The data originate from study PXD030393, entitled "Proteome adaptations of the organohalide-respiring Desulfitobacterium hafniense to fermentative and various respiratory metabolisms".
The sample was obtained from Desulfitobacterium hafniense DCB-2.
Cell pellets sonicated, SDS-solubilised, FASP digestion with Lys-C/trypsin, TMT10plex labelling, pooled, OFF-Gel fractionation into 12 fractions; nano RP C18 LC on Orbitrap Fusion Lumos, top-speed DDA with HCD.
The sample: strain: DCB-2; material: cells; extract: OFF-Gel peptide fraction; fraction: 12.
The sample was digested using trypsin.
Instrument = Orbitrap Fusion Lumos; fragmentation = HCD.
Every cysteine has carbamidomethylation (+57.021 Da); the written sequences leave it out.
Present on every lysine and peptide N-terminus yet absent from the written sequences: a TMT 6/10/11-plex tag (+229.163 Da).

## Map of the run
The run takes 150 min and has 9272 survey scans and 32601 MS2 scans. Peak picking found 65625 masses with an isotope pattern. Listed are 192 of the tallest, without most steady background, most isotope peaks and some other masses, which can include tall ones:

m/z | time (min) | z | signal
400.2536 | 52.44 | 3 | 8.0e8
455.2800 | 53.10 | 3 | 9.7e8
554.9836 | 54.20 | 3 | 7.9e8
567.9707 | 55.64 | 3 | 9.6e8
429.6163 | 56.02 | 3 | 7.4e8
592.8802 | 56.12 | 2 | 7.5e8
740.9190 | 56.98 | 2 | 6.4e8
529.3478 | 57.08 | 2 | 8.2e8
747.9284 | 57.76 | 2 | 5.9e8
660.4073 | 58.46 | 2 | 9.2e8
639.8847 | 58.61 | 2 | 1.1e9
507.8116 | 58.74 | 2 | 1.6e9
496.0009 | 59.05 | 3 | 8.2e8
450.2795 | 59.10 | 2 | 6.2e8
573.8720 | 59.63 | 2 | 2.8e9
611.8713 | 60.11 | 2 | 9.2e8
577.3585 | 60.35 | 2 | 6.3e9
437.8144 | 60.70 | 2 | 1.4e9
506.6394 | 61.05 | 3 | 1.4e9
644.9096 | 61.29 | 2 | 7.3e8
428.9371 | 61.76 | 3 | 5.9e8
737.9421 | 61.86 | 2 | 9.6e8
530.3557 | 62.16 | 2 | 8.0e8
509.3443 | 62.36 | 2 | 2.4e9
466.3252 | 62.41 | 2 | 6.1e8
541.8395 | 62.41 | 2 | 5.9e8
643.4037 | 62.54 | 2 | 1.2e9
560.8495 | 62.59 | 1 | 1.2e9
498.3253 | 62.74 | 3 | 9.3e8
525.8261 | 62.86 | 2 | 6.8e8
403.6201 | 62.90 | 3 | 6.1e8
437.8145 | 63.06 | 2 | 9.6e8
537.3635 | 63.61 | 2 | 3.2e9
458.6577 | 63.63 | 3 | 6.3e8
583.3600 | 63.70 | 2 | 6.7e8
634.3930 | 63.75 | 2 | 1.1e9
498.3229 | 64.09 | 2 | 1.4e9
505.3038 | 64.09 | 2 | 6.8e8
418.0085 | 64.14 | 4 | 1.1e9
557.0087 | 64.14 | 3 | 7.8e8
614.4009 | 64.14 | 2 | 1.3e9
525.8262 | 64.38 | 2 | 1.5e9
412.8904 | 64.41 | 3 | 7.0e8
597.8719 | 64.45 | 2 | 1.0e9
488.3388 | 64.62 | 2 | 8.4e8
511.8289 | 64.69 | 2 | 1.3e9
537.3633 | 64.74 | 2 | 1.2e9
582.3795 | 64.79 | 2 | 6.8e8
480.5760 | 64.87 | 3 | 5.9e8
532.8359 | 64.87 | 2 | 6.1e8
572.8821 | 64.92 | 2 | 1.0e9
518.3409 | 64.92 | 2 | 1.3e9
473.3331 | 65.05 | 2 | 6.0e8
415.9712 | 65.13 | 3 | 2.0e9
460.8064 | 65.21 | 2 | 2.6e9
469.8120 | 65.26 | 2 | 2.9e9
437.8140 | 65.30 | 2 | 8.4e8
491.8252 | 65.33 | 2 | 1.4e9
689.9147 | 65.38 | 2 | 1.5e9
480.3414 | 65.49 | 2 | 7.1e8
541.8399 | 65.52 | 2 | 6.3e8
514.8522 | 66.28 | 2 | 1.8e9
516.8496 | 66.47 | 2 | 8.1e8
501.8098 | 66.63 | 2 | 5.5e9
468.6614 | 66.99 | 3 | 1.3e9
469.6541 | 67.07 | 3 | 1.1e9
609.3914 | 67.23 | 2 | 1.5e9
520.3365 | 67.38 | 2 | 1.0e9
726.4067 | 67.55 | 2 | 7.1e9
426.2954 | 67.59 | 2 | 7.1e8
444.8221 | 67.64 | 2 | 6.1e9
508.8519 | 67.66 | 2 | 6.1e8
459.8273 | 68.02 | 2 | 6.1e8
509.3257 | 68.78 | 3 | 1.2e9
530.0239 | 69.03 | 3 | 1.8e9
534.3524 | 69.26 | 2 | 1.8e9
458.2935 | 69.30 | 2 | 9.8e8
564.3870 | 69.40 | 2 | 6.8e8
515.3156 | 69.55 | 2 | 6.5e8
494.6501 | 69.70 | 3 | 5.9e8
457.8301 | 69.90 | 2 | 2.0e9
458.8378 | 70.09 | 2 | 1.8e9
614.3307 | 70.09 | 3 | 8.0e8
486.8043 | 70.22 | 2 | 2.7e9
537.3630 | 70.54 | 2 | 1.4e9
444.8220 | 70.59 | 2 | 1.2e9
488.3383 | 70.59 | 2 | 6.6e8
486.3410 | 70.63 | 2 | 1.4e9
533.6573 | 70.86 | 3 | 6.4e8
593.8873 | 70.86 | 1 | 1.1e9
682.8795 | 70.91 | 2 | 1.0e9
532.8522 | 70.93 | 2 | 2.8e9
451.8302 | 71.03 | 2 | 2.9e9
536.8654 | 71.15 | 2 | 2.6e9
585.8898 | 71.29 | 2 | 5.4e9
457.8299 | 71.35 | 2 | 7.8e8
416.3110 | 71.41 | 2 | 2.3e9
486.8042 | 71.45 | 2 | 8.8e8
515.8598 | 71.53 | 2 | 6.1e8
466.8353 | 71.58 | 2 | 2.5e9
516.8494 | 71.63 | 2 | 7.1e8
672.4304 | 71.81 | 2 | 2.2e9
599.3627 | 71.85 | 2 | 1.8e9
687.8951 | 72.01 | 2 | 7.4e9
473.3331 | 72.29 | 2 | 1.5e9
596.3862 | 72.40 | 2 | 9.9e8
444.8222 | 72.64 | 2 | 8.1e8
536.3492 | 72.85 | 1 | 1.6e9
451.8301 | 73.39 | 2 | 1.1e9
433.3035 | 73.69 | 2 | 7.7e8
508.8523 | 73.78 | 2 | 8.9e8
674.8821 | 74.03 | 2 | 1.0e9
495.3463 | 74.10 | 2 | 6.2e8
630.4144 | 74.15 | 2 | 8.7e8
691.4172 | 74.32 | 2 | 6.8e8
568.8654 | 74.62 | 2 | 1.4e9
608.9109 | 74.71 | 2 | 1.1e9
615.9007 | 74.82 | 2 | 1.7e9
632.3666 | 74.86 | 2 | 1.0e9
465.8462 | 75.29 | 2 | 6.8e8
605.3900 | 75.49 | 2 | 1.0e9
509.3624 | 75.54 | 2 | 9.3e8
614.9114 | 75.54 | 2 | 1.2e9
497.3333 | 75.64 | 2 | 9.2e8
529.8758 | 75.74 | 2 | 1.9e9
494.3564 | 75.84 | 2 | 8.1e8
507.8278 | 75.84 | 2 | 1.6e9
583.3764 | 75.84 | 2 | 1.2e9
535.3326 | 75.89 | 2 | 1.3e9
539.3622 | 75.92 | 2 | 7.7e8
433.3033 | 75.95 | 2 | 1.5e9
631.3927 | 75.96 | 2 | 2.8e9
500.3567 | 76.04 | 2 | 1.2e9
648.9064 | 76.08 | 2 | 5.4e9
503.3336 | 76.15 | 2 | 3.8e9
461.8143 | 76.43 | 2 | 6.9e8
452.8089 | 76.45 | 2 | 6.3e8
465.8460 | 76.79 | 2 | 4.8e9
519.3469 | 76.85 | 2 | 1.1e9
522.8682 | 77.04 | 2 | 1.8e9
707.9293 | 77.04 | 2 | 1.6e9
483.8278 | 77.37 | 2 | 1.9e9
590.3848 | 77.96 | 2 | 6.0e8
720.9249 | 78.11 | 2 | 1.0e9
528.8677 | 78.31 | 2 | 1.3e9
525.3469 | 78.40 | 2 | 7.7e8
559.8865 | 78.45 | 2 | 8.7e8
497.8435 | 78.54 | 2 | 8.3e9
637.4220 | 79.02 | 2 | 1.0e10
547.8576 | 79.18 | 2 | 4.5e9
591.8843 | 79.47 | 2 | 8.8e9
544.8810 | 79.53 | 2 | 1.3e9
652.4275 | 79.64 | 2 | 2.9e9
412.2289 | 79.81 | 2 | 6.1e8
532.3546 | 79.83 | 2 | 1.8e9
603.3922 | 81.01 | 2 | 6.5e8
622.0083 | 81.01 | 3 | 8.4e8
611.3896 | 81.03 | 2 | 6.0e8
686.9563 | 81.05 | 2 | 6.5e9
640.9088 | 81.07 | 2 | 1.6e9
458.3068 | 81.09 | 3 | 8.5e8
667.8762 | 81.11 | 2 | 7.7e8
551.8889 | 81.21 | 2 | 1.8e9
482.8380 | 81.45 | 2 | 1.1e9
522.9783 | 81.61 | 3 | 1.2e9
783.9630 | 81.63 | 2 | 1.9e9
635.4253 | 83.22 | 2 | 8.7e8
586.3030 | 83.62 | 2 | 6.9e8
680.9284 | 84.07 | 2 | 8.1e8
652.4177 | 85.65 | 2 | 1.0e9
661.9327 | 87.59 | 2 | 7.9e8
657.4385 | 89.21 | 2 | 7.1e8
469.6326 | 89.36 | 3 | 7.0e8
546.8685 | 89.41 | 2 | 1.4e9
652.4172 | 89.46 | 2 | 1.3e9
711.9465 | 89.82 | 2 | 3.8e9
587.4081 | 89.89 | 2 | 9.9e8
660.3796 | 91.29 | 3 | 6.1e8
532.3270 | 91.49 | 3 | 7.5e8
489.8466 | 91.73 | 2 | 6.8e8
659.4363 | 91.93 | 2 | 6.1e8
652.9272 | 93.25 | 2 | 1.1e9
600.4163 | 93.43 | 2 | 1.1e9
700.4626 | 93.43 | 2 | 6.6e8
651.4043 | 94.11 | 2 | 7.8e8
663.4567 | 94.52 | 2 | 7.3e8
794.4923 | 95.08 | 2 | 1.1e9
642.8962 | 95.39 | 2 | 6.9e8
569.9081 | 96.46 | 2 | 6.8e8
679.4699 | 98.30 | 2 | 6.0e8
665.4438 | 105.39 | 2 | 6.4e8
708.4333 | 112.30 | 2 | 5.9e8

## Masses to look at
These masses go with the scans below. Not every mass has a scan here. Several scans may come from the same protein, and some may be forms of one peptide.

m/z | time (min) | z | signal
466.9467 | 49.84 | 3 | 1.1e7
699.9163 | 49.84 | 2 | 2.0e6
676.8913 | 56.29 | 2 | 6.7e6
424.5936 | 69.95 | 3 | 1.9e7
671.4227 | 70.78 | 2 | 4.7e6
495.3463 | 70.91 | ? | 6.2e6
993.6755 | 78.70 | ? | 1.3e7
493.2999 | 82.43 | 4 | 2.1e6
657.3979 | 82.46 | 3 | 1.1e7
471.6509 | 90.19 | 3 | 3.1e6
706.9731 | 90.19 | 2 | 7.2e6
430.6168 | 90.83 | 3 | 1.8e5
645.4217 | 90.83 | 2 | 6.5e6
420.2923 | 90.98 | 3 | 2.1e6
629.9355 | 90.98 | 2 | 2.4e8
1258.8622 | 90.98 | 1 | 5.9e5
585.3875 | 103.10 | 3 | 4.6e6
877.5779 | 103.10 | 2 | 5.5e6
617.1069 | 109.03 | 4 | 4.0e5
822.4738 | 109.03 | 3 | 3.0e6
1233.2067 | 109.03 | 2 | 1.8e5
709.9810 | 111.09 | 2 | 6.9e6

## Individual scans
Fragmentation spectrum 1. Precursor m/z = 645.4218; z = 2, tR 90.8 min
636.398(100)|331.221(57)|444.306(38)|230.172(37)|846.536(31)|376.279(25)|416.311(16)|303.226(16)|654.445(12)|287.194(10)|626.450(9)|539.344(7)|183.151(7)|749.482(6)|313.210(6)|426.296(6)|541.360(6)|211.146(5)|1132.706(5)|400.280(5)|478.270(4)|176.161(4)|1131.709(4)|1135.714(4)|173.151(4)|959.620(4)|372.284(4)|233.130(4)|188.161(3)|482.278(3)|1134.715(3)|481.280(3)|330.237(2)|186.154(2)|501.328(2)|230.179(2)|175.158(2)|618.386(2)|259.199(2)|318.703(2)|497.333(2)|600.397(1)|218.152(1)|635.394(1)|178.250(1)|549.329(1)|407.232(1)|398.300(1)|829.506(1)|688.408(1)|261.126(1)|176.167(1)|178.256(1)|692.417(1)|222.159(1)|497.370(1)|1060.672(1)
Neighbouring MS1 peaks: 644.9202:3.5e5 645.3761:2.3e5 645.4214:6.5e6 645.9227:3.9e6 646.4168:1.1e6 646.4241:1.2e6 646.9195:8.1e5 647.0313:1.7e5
Ion assignments: y3 = 636.398; b1 = 331.221; b2 = 444.306; whole tag = 230.172; y5 = 846.536; y1 = 376.279; a2 = 416.311; a1 = 303.226; b4 = 654.445; a4 = 626.450; y2 = 539.344; internal IP-CO = 183.151; y4 = 749.482; b2-H2O = 426.296; b3 = 541.360; internal IP = 211.146; y6 = 959.620; internal PY-CO = 233.130; y3-H2O = 618.386; y5-NH3 = 829.506; internal PY = 261.126
Possible sequences:
#1 TIPIPYK (confidence 99%)

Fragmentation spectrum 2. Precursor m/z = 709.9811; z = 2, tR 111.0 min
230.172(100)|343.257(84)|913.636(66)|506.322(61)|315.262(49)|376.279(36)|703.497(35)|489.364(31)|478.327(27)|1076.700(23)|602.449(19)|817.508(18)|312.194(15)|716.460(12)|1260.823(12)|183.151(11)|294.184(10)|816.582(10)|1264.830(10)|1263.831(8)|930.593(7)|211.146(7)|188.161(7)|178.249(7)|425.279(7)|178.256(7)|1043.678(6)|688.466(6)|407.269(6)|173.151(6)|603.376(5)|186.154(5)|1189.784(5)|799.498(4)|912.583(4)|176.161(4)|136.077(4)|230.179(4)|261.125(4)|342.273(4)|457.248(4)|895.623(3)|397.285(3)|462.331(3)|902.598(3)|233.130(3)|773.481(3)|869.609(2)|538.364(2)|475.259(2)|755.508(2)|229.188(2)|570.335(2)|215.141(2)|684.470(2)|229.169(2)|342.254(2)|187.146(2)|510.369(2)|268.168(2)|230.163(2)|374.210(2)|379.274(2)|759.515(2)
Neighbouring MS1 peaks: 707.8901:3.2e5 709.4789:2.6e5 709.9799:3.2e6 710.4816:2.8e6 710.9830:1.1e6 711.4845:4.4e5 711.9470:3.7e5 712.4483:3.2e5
Ion assignments: whole tag = 230.172; b1 = 343.257; y6 = 913.636; b2 = 506.322; a1 = 315.262; y1 = 376.279; y4 = 703.497; y2 = 489.364; a2 = 478.327; y7 = 1076.700; y3 = 602.449; b5 = 817.508; internal PIT = 312.194; b4 = 716.460; internal PI-CO = 183.151; internal PIT-H2O = 294.184; y5 = 816.582; b6 = 930.593; internal PI = 211.146; internal PITI = 425.279; b7 = 1043.678; a4 = 688.466; b3 = 603.376; b5-H2O = 799.498; b6-H2O = 912.583; Imm-Y = 136.077; internal YP = 261.125; y6-H2O = 895.623; a6 = 902.598; internal YP-CO = 233.130; internal PITIL = 538.364; internal YPIT = 475.259; internal IT = 215.141; internal IT-CO = 187.146; internal YPI = 374.210
Possible sequences:
#1 LYPITILK (confidence 99%)

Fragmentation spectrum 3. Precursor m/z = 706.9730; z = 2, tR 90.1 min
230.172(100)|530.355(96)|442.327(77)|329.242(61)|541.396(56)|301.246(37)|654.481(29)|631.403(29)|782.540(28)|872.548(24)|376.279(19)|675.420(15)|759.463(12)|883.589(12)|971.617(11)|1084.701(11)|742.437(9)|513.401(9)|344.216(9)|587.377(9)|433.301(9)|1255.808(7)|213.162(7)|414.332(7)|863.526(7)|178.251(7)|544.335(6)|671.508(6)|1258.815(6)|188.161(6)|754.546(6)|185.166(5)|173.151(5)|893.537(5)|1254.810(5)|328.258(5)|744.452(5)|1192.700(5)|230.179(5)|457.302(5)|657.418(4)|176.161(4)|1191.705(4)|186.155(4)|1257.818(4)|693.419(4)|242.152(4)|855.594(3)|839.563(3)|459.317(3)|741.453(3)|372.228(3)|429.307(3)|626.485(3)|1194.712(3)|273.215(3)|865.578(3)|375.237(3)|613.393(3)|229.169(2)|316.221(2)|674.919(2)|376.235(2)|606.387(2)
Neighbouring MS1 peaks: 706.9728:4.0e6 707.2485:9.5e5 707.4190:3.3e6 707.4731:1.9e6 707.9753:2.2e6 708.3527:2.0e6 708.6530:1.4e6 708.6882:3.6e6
Ion assignments: whole tag = 230.172; y3 = 530.355; b2 = 442.327; b1 = 329.242; b3 = 541.396; a1 = 301.246; b4 = 654.481; y4 = 631.403; b5 = 782.540; y6 = 872.548; y1 = 376.279; y5 = 759.463; b6 = 883.589; y7 = 971.617; y8 = 1084.701; y5-NH3 = 742.437; a3 = 513.401; y2 = 433.301; internal LV = 213.162; a2 = 414.332; a5 = 754.546; internal LV-CO = 185.166; internal LQ = 242.152; a6 = 855.594; y5-H2O = 741.453; a4 = 626.485; b6-H2O = 865.578; y4-H2O = 613.393
Possible sequences:
#1 VLVLQTPGK (confidence 99%)

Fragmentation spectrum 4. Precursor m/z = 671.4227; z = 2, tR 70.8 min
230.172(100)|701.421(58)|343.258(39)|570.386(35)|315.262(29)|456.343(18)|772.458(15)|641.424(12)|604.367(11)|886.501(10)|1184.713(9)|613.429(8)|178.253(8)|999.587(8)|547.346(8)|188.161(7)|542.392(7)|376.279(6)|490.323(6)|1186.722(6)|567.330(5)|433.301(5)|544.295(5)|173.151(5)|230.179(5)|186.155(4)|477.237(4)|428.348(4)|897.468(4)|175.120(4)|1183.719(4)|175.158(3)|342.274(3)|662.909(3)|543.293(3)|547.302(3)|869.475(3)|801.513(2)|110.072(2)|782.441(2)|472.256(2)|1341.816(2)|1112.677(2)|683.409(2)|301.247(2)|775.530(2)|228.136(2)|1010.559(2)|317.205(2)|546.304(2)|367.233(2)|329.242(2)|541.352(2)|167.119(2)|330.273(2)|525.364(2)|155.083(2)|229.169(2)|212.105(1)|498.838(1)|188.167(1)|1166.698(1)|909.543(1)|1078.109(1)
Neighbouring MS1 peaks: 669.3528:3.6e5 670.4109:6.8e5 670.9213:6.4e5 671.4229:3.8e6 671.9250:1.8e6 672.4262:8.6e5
Ion assignments: whole tag = 230.172; y6 = 701.421; b1 = 343.258; b3 = 570.386; a1 = 315.262; b2 = 456.343; y7 = 772.458; b4 = 641.424; y5 = 604.367; y8 = 886.501; a4 = 613.429; y9 = 999.587; y4 = 547.346; a3 = 542.392; y1 = 376.279; y3 = 490.323; y2 = 433.301; a2 = 428.348; precursor-NH3++ = 662.909; y8-NH3 = 869.475; internal IN = 228.136; internal PG = 155.083; internal PGG = 212.105; b8 = 909.543
Possible sequences:
#1 IINAPGGGGK (confidence 99%)

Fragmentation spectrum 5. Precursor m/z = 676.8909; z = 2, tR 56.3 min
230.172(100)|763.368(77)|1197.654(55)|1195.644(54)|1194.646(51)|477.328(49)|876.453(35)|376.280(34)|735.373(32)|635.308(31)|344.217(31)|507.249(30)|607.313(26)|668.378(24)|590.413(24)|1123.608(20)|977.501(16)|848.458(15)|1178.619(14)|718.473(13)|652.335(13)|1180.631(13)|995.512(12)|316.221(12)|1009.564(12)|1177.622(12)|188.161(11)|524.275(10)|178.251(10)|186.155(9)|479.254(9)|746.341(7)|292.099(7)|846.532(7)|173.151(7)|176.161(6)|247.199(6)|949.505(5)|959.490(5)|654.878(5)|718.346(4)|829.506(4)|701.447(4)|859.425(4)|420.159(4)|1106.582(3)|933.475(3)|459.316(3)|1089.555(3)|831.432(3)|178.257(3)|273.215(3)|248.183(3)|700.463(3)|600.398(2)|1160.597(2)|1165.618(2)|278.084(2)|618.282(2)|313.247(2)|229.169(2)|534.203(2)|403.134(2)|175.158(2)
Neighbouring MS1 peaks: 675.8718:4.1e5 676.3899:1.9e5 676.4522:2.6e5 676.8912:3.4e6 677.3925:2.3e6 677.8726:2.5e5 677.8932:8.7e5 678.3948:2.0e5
Ion assignments: no assignments
Possible sequences: no reliable match

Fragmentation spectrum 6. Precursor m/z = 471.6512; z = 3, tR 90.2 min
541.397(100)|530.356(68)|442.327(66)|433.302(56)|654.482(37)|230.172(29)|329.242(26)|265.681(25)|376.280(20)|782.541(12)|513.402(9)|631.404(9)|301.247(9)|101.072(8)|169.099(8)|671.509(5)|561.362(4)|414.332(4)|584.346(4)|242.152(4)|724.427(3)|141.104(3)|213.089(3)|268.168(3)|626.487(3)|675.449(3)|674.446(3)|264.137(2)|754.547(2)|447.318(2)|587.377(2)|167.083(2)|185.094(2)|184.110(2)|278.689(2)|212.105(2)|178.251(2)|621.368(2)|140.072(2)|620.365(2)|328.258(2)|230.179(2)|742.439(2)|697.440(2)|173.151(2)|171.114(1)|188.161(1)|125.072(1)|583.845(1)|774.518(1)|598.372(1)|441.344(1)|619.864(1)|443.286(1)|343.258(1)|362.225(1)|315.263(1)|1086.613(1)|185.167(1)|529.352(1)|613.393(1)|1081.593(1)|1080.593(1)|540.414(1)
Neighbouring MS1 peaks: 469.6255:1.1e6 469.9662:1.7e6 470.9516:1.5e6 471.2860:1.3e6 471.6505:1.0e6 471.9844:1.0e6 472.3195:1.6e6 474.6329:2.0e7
The same neutral mass as scan 3, in a different charge state and at about the same time. Shared peaks include that scan's b2, b3, b4, b5, y1, y2, y3 and y4.
Ion assignments: b3 = 541.397; y3 = 530.356; b2 = 442.327; y2 = 433.302; b4 = 654.482; whole tag = 230.172; b1 = 329.242; y3++ = 265.681; y1 = 376.280; b5 = 782.541; a3 = 513.402; y4 = 631.404; a1 = 301.247; Imm-Q = 101.072; a2 = 414.332; internal LQ = 242.152; a4 = 626.487; a5 = 754.547; y5-NH3 = 742.439; y4-H2O = 613.393
Possible sequences:
#1 VLVLQTPGK (confidence 99%)

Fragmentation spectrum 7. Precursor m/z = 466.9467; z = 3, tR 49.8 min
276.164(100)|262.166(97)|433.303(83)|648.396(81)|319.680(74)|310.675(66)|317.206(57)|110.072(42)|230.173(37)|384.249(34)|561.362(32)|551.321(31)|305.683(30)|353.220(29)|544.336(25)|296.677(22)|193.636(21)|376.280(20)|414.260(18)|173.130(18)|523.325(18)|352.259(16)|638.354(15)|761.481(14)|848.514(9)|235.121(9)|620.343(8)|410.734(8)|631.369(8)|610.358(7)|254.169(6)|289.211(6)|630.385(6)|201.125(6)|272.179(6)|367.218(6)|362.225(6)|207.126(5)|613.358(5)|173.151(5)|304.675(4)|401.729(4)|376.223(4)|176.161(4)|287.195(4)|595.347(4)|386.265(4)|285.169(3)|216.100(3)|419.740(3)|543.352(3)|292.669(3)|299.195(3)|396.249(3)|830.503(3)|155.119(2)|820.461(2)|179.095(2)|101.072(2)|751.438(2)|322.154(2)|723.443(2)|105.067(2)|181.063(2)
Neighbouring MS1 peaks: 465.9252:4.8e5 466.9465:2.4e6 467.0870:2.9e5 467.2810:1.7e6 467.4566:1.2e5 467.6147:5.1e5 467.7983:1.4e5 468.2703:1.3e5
Ion assignments: b3++ = 276.164; y2 = 433.303; y4 = 648.396; b4++ = 319.680; b4-H2O++ = 310.675; b1 = 317.206; Imm-H = 110.072; whole tag = 230.173; y3 = 561.362; b3 = 551.321; y3-NH3 = 544.336; y1 = 376.280; b2 = 414.260; internal SL-CO = 173.130; a3 = 523.325; b4 = 638.354; y5 = 761.481; y6 = 848.514; internal PH = 235.121; b4-H2O = 620.343; b6-H2O++ = 410.734; y4-NH3 = 631.369; a4 = 610.358; a1 = 289.211; y4-H2O = 630.385; internal SL = 201.125; b5-H2O++ = 367.218; internal PH-CO = 207.126; b5++ = 376.223; a2 = 386.265; internal SQ = 216.100; b6++ = 419.740; y3-H2O = 543.352; b2-H2O = 396.249; y6-H2O = 830.503; b6-H2O = 820.461; Imm-Q = 101.072; b5 = 751.438; internal PHS = 322.154; a5 = 723.443
Possible sequences:
#1 SPHSLSQGK (confidence 99%)

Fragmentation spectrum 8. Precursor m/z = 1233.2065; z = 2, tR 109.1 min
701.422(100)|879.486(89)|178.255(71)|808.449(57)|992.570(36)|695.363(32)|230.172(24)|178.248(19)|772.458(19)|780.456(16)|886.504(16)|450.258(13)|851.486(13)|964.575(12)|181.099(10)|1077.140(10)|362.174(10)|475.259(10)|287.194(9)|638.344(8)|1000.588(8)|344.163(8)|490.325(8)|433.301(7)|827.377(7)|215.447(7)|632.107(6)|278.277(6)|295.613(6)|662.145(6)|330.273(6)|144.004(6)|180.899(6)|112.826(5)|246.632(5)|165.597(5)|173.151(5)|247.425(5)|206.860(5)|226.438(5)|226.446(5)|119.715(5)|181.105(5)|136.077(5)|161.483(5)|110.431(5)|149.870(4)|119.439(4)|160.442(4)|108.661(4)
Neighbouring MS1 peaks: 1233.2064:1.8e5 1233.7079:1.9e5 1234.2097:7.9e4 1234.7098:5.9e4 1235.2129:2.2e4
Against scan 4, the neutral mass is about 1123.57 Da heavier. The peaks in common include scan 4's y2, y3, y6, y7 and y8.
Ion assignments: y6 = 701.422; b7 = 879.486; b6 = 808.449; b8 = 992.570; b5 = 695.363; whole tag = 230.172; y7 = 772.458; a6 = 780.456; y8 = 886.504; b2 = 450.258; a7 = 851.486; a8 = 964.575; internal PTY = 362.174; internal IPTY = 475.259; b1 = 287.194; b4 = 638.344; internal PTY-H2O = 344.163; y3 = 490.325; y2 = 433.301; Imm-Y = 136.077
Possible sequences:
#1 GYTSGLAIPTYIINAPGGGGK (confidence 99%)

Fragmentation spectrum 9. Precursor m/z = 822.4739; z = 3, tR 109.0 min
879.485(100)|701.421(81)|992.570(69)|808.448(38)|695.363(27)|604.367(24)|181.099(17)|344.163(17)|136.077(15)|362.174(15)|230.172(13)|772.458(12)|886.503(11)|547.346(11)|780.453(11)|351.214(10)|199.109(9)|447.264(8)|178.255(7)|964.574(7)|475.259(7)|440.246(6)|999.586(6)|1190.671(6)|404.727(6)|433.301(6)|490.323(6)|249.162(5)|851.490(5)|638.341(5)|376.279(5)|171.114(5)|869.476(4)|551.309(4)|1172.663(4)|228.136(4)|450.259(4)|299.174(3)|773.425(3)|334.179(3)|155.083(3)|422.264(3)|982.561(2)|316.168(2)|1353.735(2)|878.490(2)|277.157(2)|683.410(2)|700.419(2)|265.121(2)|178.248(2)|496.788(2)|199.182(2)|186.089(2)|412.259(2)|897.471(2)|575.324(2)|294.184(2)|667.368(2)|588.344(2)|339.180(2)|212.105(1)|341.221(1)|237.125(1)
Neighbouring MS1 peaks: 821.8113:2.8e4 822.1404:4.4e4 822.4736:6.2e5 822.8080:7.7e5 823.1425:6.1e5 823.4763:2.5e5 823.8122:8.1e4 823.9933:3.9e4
The same neutral mass as scan 8, at another charge and at about the same time. Recurring here: scan 8's b6, b7, b8, y2, y3, y6, y7 and y8.
Ion assignments: b7 = 879.485; y6 = 701.421; b8 = 992.570; b6 = 808.448; b5 = 695.363; y5 = 604.367; internal PT-H2O = 181.099; internal PTY-H2O = 344.163; Imm-Y = 136.077; internal PTY = 362.174; whole tag = 230.172; y7 = 772.458; y8 = 886.503; y4 = 547.346; a6 = 780.453; y6++ = 351.214; internal PT = 199.109; a8 = 964.574; internal IPTY = 475.259; y9 = 999.586; b10 = 1190.671; y2 = 433.301; y3 = 490.323; internal YI-CO = 249.162; a7 = 851.490; b4 = 638.341; y1 = 376.279; internal GL = 171.114; y8-NH3 = 869.476; b3 = 551.309; b10-H2O = 1172.663; internal IN = 228.136; b2 = 450.259; internal INA = 299.174; internal PG = 155.083; a2 = 422.264; y9-NH3 = 982.561; b11 = 1353.735; internal YI = 277.157; internal YT = 265.121; internal NA = 186.089; internal IINA = 412.259; a5 = 667.368; internal PTYII = 588.344; internal PGG = 212.105; internal IIN = 341.221; internal YT-CO = 237.125
Possible sequences:
#1 GYTSGLAIPTYIINAPGGGGK (confidence 99%)

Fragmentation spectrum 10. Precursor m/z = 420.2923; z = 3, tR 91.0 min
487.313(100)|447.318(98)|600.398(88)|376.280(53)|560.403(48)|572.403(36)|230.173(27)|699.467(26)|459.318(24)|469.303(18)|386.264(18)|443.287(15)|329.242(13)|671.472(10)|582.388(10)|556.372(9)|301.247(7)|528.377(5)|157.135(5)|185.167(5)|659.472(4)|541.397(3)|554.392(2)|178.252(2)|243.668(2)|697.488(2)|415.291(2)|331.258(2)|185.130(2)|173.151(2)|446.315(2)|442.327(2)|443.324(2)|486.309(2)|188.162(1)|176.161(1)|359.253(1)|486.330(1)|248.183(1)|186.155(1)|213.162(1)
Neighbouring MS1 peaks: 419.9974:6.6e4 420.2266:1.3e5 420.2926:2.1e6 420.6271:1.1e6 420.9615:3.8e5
Ion assignments: b3 = 487.313; y2 = 447.318; b4 = 600.398; y1 = 376.280; y3 = 560.403; a4 = 572.403; whole tag = 230.173; b5 = 699.467; a3 = 459.318; b3-H2O = 469.303; b2 = 386.264; b1 = 329.242; a5 = 671.472; b4-H2O = 582.388; a1 = 301.247; internal LA-CO = 157.135; internal LV-CO = 185.167; y4 = 659.472; internal LA = 185.130; y1-NH3 = 359.253; internal LV = 213.162
Possible sequences:
#1 VGTLVLAK (confidence 99%)

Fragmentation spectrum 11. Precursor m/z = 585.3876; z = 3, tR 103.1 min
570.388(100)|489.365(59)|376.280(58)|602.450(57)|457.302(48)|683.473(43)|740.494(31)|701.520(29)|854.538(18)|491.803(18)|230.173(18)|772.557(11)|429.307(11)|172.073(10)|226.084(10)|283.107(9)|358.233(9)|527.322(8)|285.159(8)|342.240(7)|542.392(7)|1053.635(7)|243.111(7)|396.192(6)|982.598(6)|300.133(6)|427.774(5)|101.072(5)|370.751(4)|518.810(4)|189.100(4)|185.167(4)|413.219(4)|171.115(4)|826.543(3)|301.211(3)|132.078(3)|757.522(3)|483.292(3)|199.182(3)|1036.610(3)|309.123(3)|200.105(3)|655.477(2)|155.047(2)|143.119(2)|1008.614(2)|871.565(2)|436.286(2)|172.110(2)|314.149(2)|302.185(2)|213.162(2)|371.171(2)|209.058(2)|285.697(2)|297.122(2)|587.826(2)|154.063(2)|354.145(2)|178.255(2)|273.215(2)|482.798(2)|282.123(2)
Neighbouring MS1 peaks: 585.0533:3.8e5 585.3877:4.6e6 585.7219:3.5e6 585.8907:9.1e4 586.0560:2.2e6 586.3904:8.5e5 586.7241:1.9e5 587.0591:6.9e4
Ion assignments: b4 = 570.388; y2 = 489.365; y1 = 376.280; y3 = 602.450; b3 = 457.302; b5 = 683.473; b6 = 740.494; y4 = 701.520; b7 = 854.538; whole tag = 230.173; y5 = 772.557; a3 = 429.307; internal GN = 172.073; b2 = 358.233; internal LGN = 285.159; a4 = 542.392; b9 = 1053.635; internal NQ = 243.111; b8 = 982.598; internal GNQ = 300.133; Imm-Q = 101.072; internal VI-CO = 185.167; internal LGNQ = 413.219; internal LG = 171.115; a7 = 826.543; b1 = 301.211; b9-NH3 = 1036.610; internal QA = 200.105; a5 = 655.477; internal LG-CO = 143.119; internal QA-CO = 172.110; internal NQA = 314.149; internal VI = 213.162; internal GNQA = 371.171; a1 = 273.215
Possible sequences:
#1 AGVILGNQAVLLK (confidence 99%)

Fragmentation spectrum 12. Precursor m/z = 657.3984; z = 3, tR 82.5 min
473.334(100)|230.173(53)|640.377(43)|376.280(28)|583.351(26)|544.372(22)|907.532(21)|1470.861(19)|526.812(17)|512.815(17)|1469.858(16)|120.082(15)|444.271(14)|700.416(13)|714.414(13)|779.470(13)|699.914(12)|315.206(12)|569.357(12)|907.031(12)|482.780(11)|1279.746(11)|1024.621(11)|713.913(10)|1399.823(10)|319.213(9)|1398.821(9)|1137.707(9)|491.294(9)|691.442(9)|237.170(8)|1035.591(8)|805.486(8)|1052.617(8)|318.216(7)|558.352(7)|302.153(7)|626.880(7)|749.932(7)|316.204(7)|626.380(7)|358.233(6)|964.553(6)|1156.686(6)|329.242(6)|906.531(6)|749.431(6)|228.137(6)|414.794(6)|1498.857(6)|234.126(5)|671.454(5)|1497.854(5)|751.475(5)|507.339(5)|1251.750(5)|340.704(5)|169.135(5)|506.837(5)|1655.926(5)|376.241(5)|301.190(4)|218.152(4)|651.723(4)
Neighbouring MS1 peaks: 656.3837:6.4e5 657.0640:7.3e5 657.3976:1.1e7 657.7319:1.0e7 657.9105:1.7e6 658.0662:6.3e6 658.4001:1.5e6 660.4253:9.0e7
Ion assignments: y2 = 473.334; whole tag = 230.173; b10++ = 640.377; y1 = 376.280; b9++ = 583.351; y3 = 544.372; b6-NH3 = 907.532; a12 isotope = 1470.861; b8++ = 526.812; a12 = 1469.858; Imm-F = 120.082; b2 = 444.271; b11++ isotope = 714.414; b5-NH3 = 779.470; b7-NH3++ = 482.780; b10 = 1279.746; a8 = 1024.621; b11++ = 713.913; b7++ = 491.294; y4 = 691.442; y2++ = 237.170; b8-NH3 = 1035.591; y5 = 805.486; b8 = 1052.617; b12++ isotope = 749.932; b7-NH3 = 964.553; b1 = 329.242; b12++ = 749.431; internal VQ = 228.137; b12 isotope = 1498.857; b12 = 1497.854; a10 = 1251.750; b4-NH3++ = 340.704; precursor-NH3+++ = 651.723
Possible sequences:
#1 VDRPVQGALNFAPK (confidence 99%)

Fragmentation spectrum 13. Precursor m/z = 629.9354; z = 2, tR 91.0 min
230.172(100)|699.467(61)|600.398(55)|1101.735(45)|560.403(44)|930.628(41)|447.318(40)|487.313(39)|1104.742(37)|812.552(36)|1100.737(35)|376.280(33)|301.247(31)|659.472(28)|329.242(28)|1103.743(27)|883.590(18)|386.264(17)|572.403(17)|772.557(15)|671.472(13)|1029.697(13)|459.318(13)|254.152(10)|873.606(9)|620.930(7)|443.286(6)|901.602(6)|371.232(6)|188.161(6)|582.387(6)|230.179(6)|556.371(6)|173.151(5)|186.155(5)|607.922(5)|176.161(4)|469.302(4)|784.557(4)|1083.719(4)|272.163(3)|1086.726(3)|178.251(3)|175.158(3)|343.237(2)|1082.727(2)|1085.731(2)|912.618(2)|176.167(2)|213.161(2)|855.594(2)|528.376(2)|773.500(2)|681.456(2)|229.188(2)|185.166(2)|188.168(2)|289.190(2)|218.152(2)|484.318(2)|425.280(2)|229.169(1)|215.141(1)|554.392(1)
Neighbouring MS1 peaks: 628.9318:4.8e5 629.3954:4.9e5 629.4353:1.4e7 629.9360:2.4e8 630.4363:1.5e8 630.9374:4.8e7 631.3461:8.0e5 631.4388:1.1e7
Same neutral mass as scan 10, at another charge and at about the same time. Shared peaks include scan 10's b2, b3, b4, b5, y1, y2, y3 and y4.
Ion assignments: whole tag = 230.172; b5 = 699.467; b4 = 600.398; y3 = 560.403; y7 = 930.628; y2 = 447.318; b3 = 487.313; b6 = 812.552; y1 = 376.280; a1 = 301.247; y4 = 659.472; b1 = 329.242; b7 = 883.590; b2 = 386.264; a4 = 572.403; y5 = 772.557; a5 = 671.472; a3 = 459.318; internal GTL-H2O = 254.152; y6 = 873.606; precursor-H2O++ = 620.930; internal GTLV = 371.232; b4-H2O = 582.387; b3-H2O = 469.302; a6 = 784.557; internal GTL = 272.163; y7-H2O = 912.618; internal LV = 213.161; y6-H2O = 855.594; b5-H2O = 681.456; internal LV-CO = 185.166; internal TL = 215.141
Possible sequences:
#1 VGTLVLAK (confidence 99%)

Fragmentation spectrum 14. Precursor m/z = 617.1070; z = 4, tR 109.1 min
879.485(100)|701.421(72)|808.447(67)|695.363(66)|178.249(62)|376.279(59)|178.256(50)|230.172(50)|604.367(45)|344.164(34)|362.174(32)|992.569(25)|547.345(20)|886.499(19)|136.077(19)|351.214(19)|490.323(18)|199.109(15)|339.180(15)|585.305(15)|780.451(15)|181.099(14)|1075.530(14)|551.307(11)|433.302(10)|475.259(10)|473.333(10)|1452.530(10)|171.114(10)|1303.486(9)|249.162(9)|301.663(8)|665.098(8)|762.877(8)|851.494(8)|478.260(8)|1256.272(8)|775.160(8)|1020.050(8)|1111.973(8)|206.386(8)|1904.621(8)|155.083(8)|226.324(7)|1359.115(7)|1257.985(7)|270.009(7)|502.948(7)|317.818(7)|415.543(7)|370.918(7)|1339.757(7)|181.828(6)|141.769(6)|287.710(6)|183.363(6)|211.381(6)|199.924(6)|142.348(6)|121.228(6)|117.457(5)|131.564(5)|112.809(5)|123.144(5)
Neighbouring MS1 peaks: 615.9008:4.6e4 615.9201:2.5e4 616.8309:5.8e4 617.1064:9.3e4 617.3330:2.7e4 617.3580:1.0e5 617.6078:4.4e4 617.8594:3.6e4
The same neutral mass as scan 8, at another charge and at about the same time. Recurring here: that scan's b5, b6, b7, b8, y2, y3, y6 and y8.
Ion assignments: b7 = 879.485; y6 = 701.421; b6 = 808.447; b5 = 695.363; y1 = 376.279; whole tag = 230.172; y5 = 604.367; internal PTY-H2O = 344.164; internal PTY = 362.174; b8 = 992.569; y4 = 547.345; y8 = 886.499; Imm-Y = 136.077; y6++ = 351.214; y3 = 490.323; internal PT = 199.109; a6 = 780.451; internal PT-H2O = 181.099; b3 = 551.307; y2 = 433.302; internal IPTY = 475.259; internal GL = 171.114; a7 = 851.494; internal PG = 155.083
Possible sequences:
#1 GYTSGLAIPTYIINAPGGGGK (confidence 99%)

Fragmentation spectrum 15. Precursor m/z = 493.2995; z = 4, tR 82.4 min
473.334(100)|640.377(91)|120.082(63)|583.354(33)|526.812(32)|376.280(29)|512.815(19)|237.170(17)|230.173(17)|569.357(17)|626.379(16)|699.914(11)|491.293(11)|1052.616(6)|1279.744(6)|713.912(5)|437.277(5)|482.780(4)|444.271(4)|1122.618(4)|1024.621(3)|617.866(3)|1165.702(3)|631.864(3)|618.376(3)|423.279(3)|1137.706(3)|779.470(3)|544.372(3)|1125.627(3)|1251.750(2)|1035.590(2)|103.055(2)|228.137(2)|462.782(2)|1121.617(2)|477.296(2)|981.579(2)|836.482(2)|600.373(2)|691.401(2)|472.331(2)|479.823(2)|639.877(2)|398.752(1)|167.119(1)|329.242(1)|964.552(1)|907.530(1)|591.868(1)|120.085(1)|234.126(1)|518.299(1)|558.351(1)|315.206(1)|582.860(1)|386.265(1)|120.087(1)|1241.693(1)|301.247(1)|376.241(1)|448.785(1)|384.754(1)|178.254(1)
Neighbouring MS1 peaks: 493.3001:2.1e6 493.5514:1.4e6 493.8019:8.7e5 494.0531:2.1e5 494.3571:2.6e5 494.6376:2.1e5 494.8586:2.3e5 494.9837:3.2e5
Same neutral mass as scan 12, in a different charge state and at about the same time. Shared peaks include scan 12's b9++, b10, b10++, b11++, y1, y2, y2++ and y3.
Ion assignments: y2 = 473.334; b10++ = 640.377; Imm-F = 120.082; b9++ = 583.354; b8++ = 526.812; y1 = 376.280; y2++ = 237.170; whole tag = 230.173; b7++ = 491.293; b8 = 1052.616; b10 = 1279.744; b11++ = 713.912; b7-NH3++ = 482.780; b2 = 444.271; a8 = 1024.621; b9 = 1165.702; b10-NH3++ = 631.864; a9 = 1137.706; b5-NH3 = 779.470; y3 = 544.372; a10 = 1251.750; b8-NH3 = 1035.590; internal VQ = 228.137; b6++ = 462.782; b7 = 981.579; b3 = 600.373; b5++ = 398.752; b1 = 329.242; b7-NH3 = 964.552; b6-NH3 = 907.530; b8-NH3++ = 518.299; a1 = 301.247
Possible sequences:
#1 VDRPVQGALNFAPK (confidence 99%)

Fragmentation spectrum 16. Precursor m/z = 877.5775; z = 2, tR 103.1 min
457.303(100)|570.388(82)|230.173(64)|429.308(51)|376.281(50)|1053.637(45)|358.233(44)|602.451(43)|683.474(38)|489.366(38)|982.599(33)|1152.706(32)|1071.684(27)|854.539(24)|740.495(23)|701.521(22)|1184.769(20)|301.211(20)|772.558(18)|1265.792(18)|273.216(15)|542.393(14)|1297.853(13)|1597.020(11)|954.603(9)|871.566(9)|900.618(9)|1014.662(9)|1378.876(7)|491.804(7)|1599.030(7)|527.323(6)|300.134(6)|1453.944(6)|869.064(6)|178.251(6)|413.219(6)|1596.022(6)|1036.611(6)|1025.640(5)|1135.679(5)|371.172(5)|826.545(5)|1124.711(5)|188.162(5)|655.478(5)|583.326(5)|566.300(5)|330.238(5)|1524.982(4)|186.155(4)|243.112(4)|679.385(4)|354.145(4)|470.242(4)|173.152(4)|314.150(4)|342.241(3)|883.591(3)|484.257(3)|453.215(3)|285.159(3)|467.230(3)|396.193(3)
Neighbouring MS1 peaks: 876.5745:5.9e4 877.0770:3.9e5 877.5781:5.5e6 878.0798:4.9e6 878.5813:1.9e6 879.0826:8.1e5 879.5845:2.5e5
The same neutral mass as scan 11, at another charge and at about the same time. Shared peaks include scan 11's b7, b8, b9, y1, y2, y3, y4 and y5.
Ion assignments: b3 = 457.303; b4 = 570.388; whole tag = 230.173; a3 = 429.308; y1 = 376.281; b9 = 1053.637; b2 = 358.233; y3 = 602.451; b5 = 683.474; y2 = 489.366; b8 = 982.599; b10 = 1152.706; y8 = 1071.684; b7 = 854.539; b6 = 740.495; y4 = 701.521; y9 = 1184.769; b1 = 301.211; y5 = 772.558; b11 = 1265.792; a1 = 273.216; a4 = 542.393; y10 = 1297.853; a8 = 954.603; y6 = 900.618; y7 = 1014.662; b12 = 1378.876; internal GNQ = 300.134; y12 = 1453.944; precursor-NH3++ = 869.064; internal LGNQ = 413.219; b9-NH3 = 1036.611; a9 = 1025.640; b10-NH3 = 1135.679; internal GNQA = 371.172; a7 = 826.545; a10 = 1124.711; a5 = 655.478; a2 = 330.238; internal NQ = 243.112; internal NQA = 314.150; y6-NH3 = 883.591; internal LGN = 285.159
Possible sequences:
#1 AGVILGNQAVLLK (confidence 99%)

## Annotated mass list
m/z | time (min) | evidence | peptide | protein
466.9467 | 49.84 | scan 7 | SPHSLSQGK | mutL
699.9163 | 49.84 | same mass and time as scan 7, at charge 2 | SPHSLSQGK | mutL
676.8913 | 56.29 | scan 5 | not assigned | -
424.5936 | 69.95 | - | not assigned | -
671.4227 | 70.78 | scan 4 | IINAPGGGGK | Lysine 2,3-aminomutase YodO family protein (B8G275)
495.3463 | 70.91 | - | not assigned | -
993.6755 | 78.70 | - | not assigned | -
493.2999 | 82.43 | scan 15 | VDRPVQGALNFAPK | mutL
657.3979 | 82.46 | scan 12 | VDRPVQGALNFAPK | mutL
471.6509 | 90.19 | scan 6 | VLVLQTPGK | mutL
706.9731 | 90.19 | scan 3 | VLVLQTPGK | mutL
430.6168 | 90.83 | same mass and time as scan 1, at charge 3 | TIPIPYK | mutL
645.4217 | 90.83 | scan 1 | TIPIPYK | mutL
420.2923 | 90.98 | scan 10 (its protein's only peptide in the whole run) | VGTLVLAK | codY (rests on one peptide)
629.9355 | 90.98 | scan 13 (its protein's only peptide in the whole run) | VGTLVLAK | codY (rests on one peptide)
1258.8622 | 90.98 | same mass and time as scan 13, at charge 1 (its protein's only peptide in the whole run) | VGTLVLAK | codY (rests on one peptide)
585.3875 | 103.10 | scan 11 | AGVILGNQAVLLK | Lysine 2,3-aminomutase YodO family protein (B8G275)
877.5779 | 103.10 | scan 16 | AGVILGNQAVLLK | Lysine 2,3-aminomutase YodO family protein (B8G275)
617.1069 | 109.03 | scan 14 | GYTSGLAIPTYIINAPGGGGK | Lysine 2,3-aminomutase YodO family protein (B8G275)
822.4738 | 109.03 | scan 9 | GYTSGLAIPTYIINAPGGGGK | Lysine 2,3-aminomutase YodO family protein (B8G275)
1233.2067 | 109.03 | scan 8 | GYTSGLAIPTYIINAPGGGGK | Lysine 2,3-aminomutase YodO family protein (B8G275)
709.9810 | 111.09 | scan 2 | LYPITILK | mutL

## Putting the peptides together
- Scans 1, 2, 3, 6, 7, 12 and 15: 5 peptides of DNA mismatch repair protein MutL (mutL, B8FWE6). These scans cover residues 195-203, 281-288 and 355-384 of its 730 residues.
- Scans 4, 8, 9, 11, 14 and 16: 3 peptides of Lysine 2,3-aminomutase YodO family protein (Dhaf_1337, B8G275). These scans cover residues 296-308 and 362-382 of its 413 residues.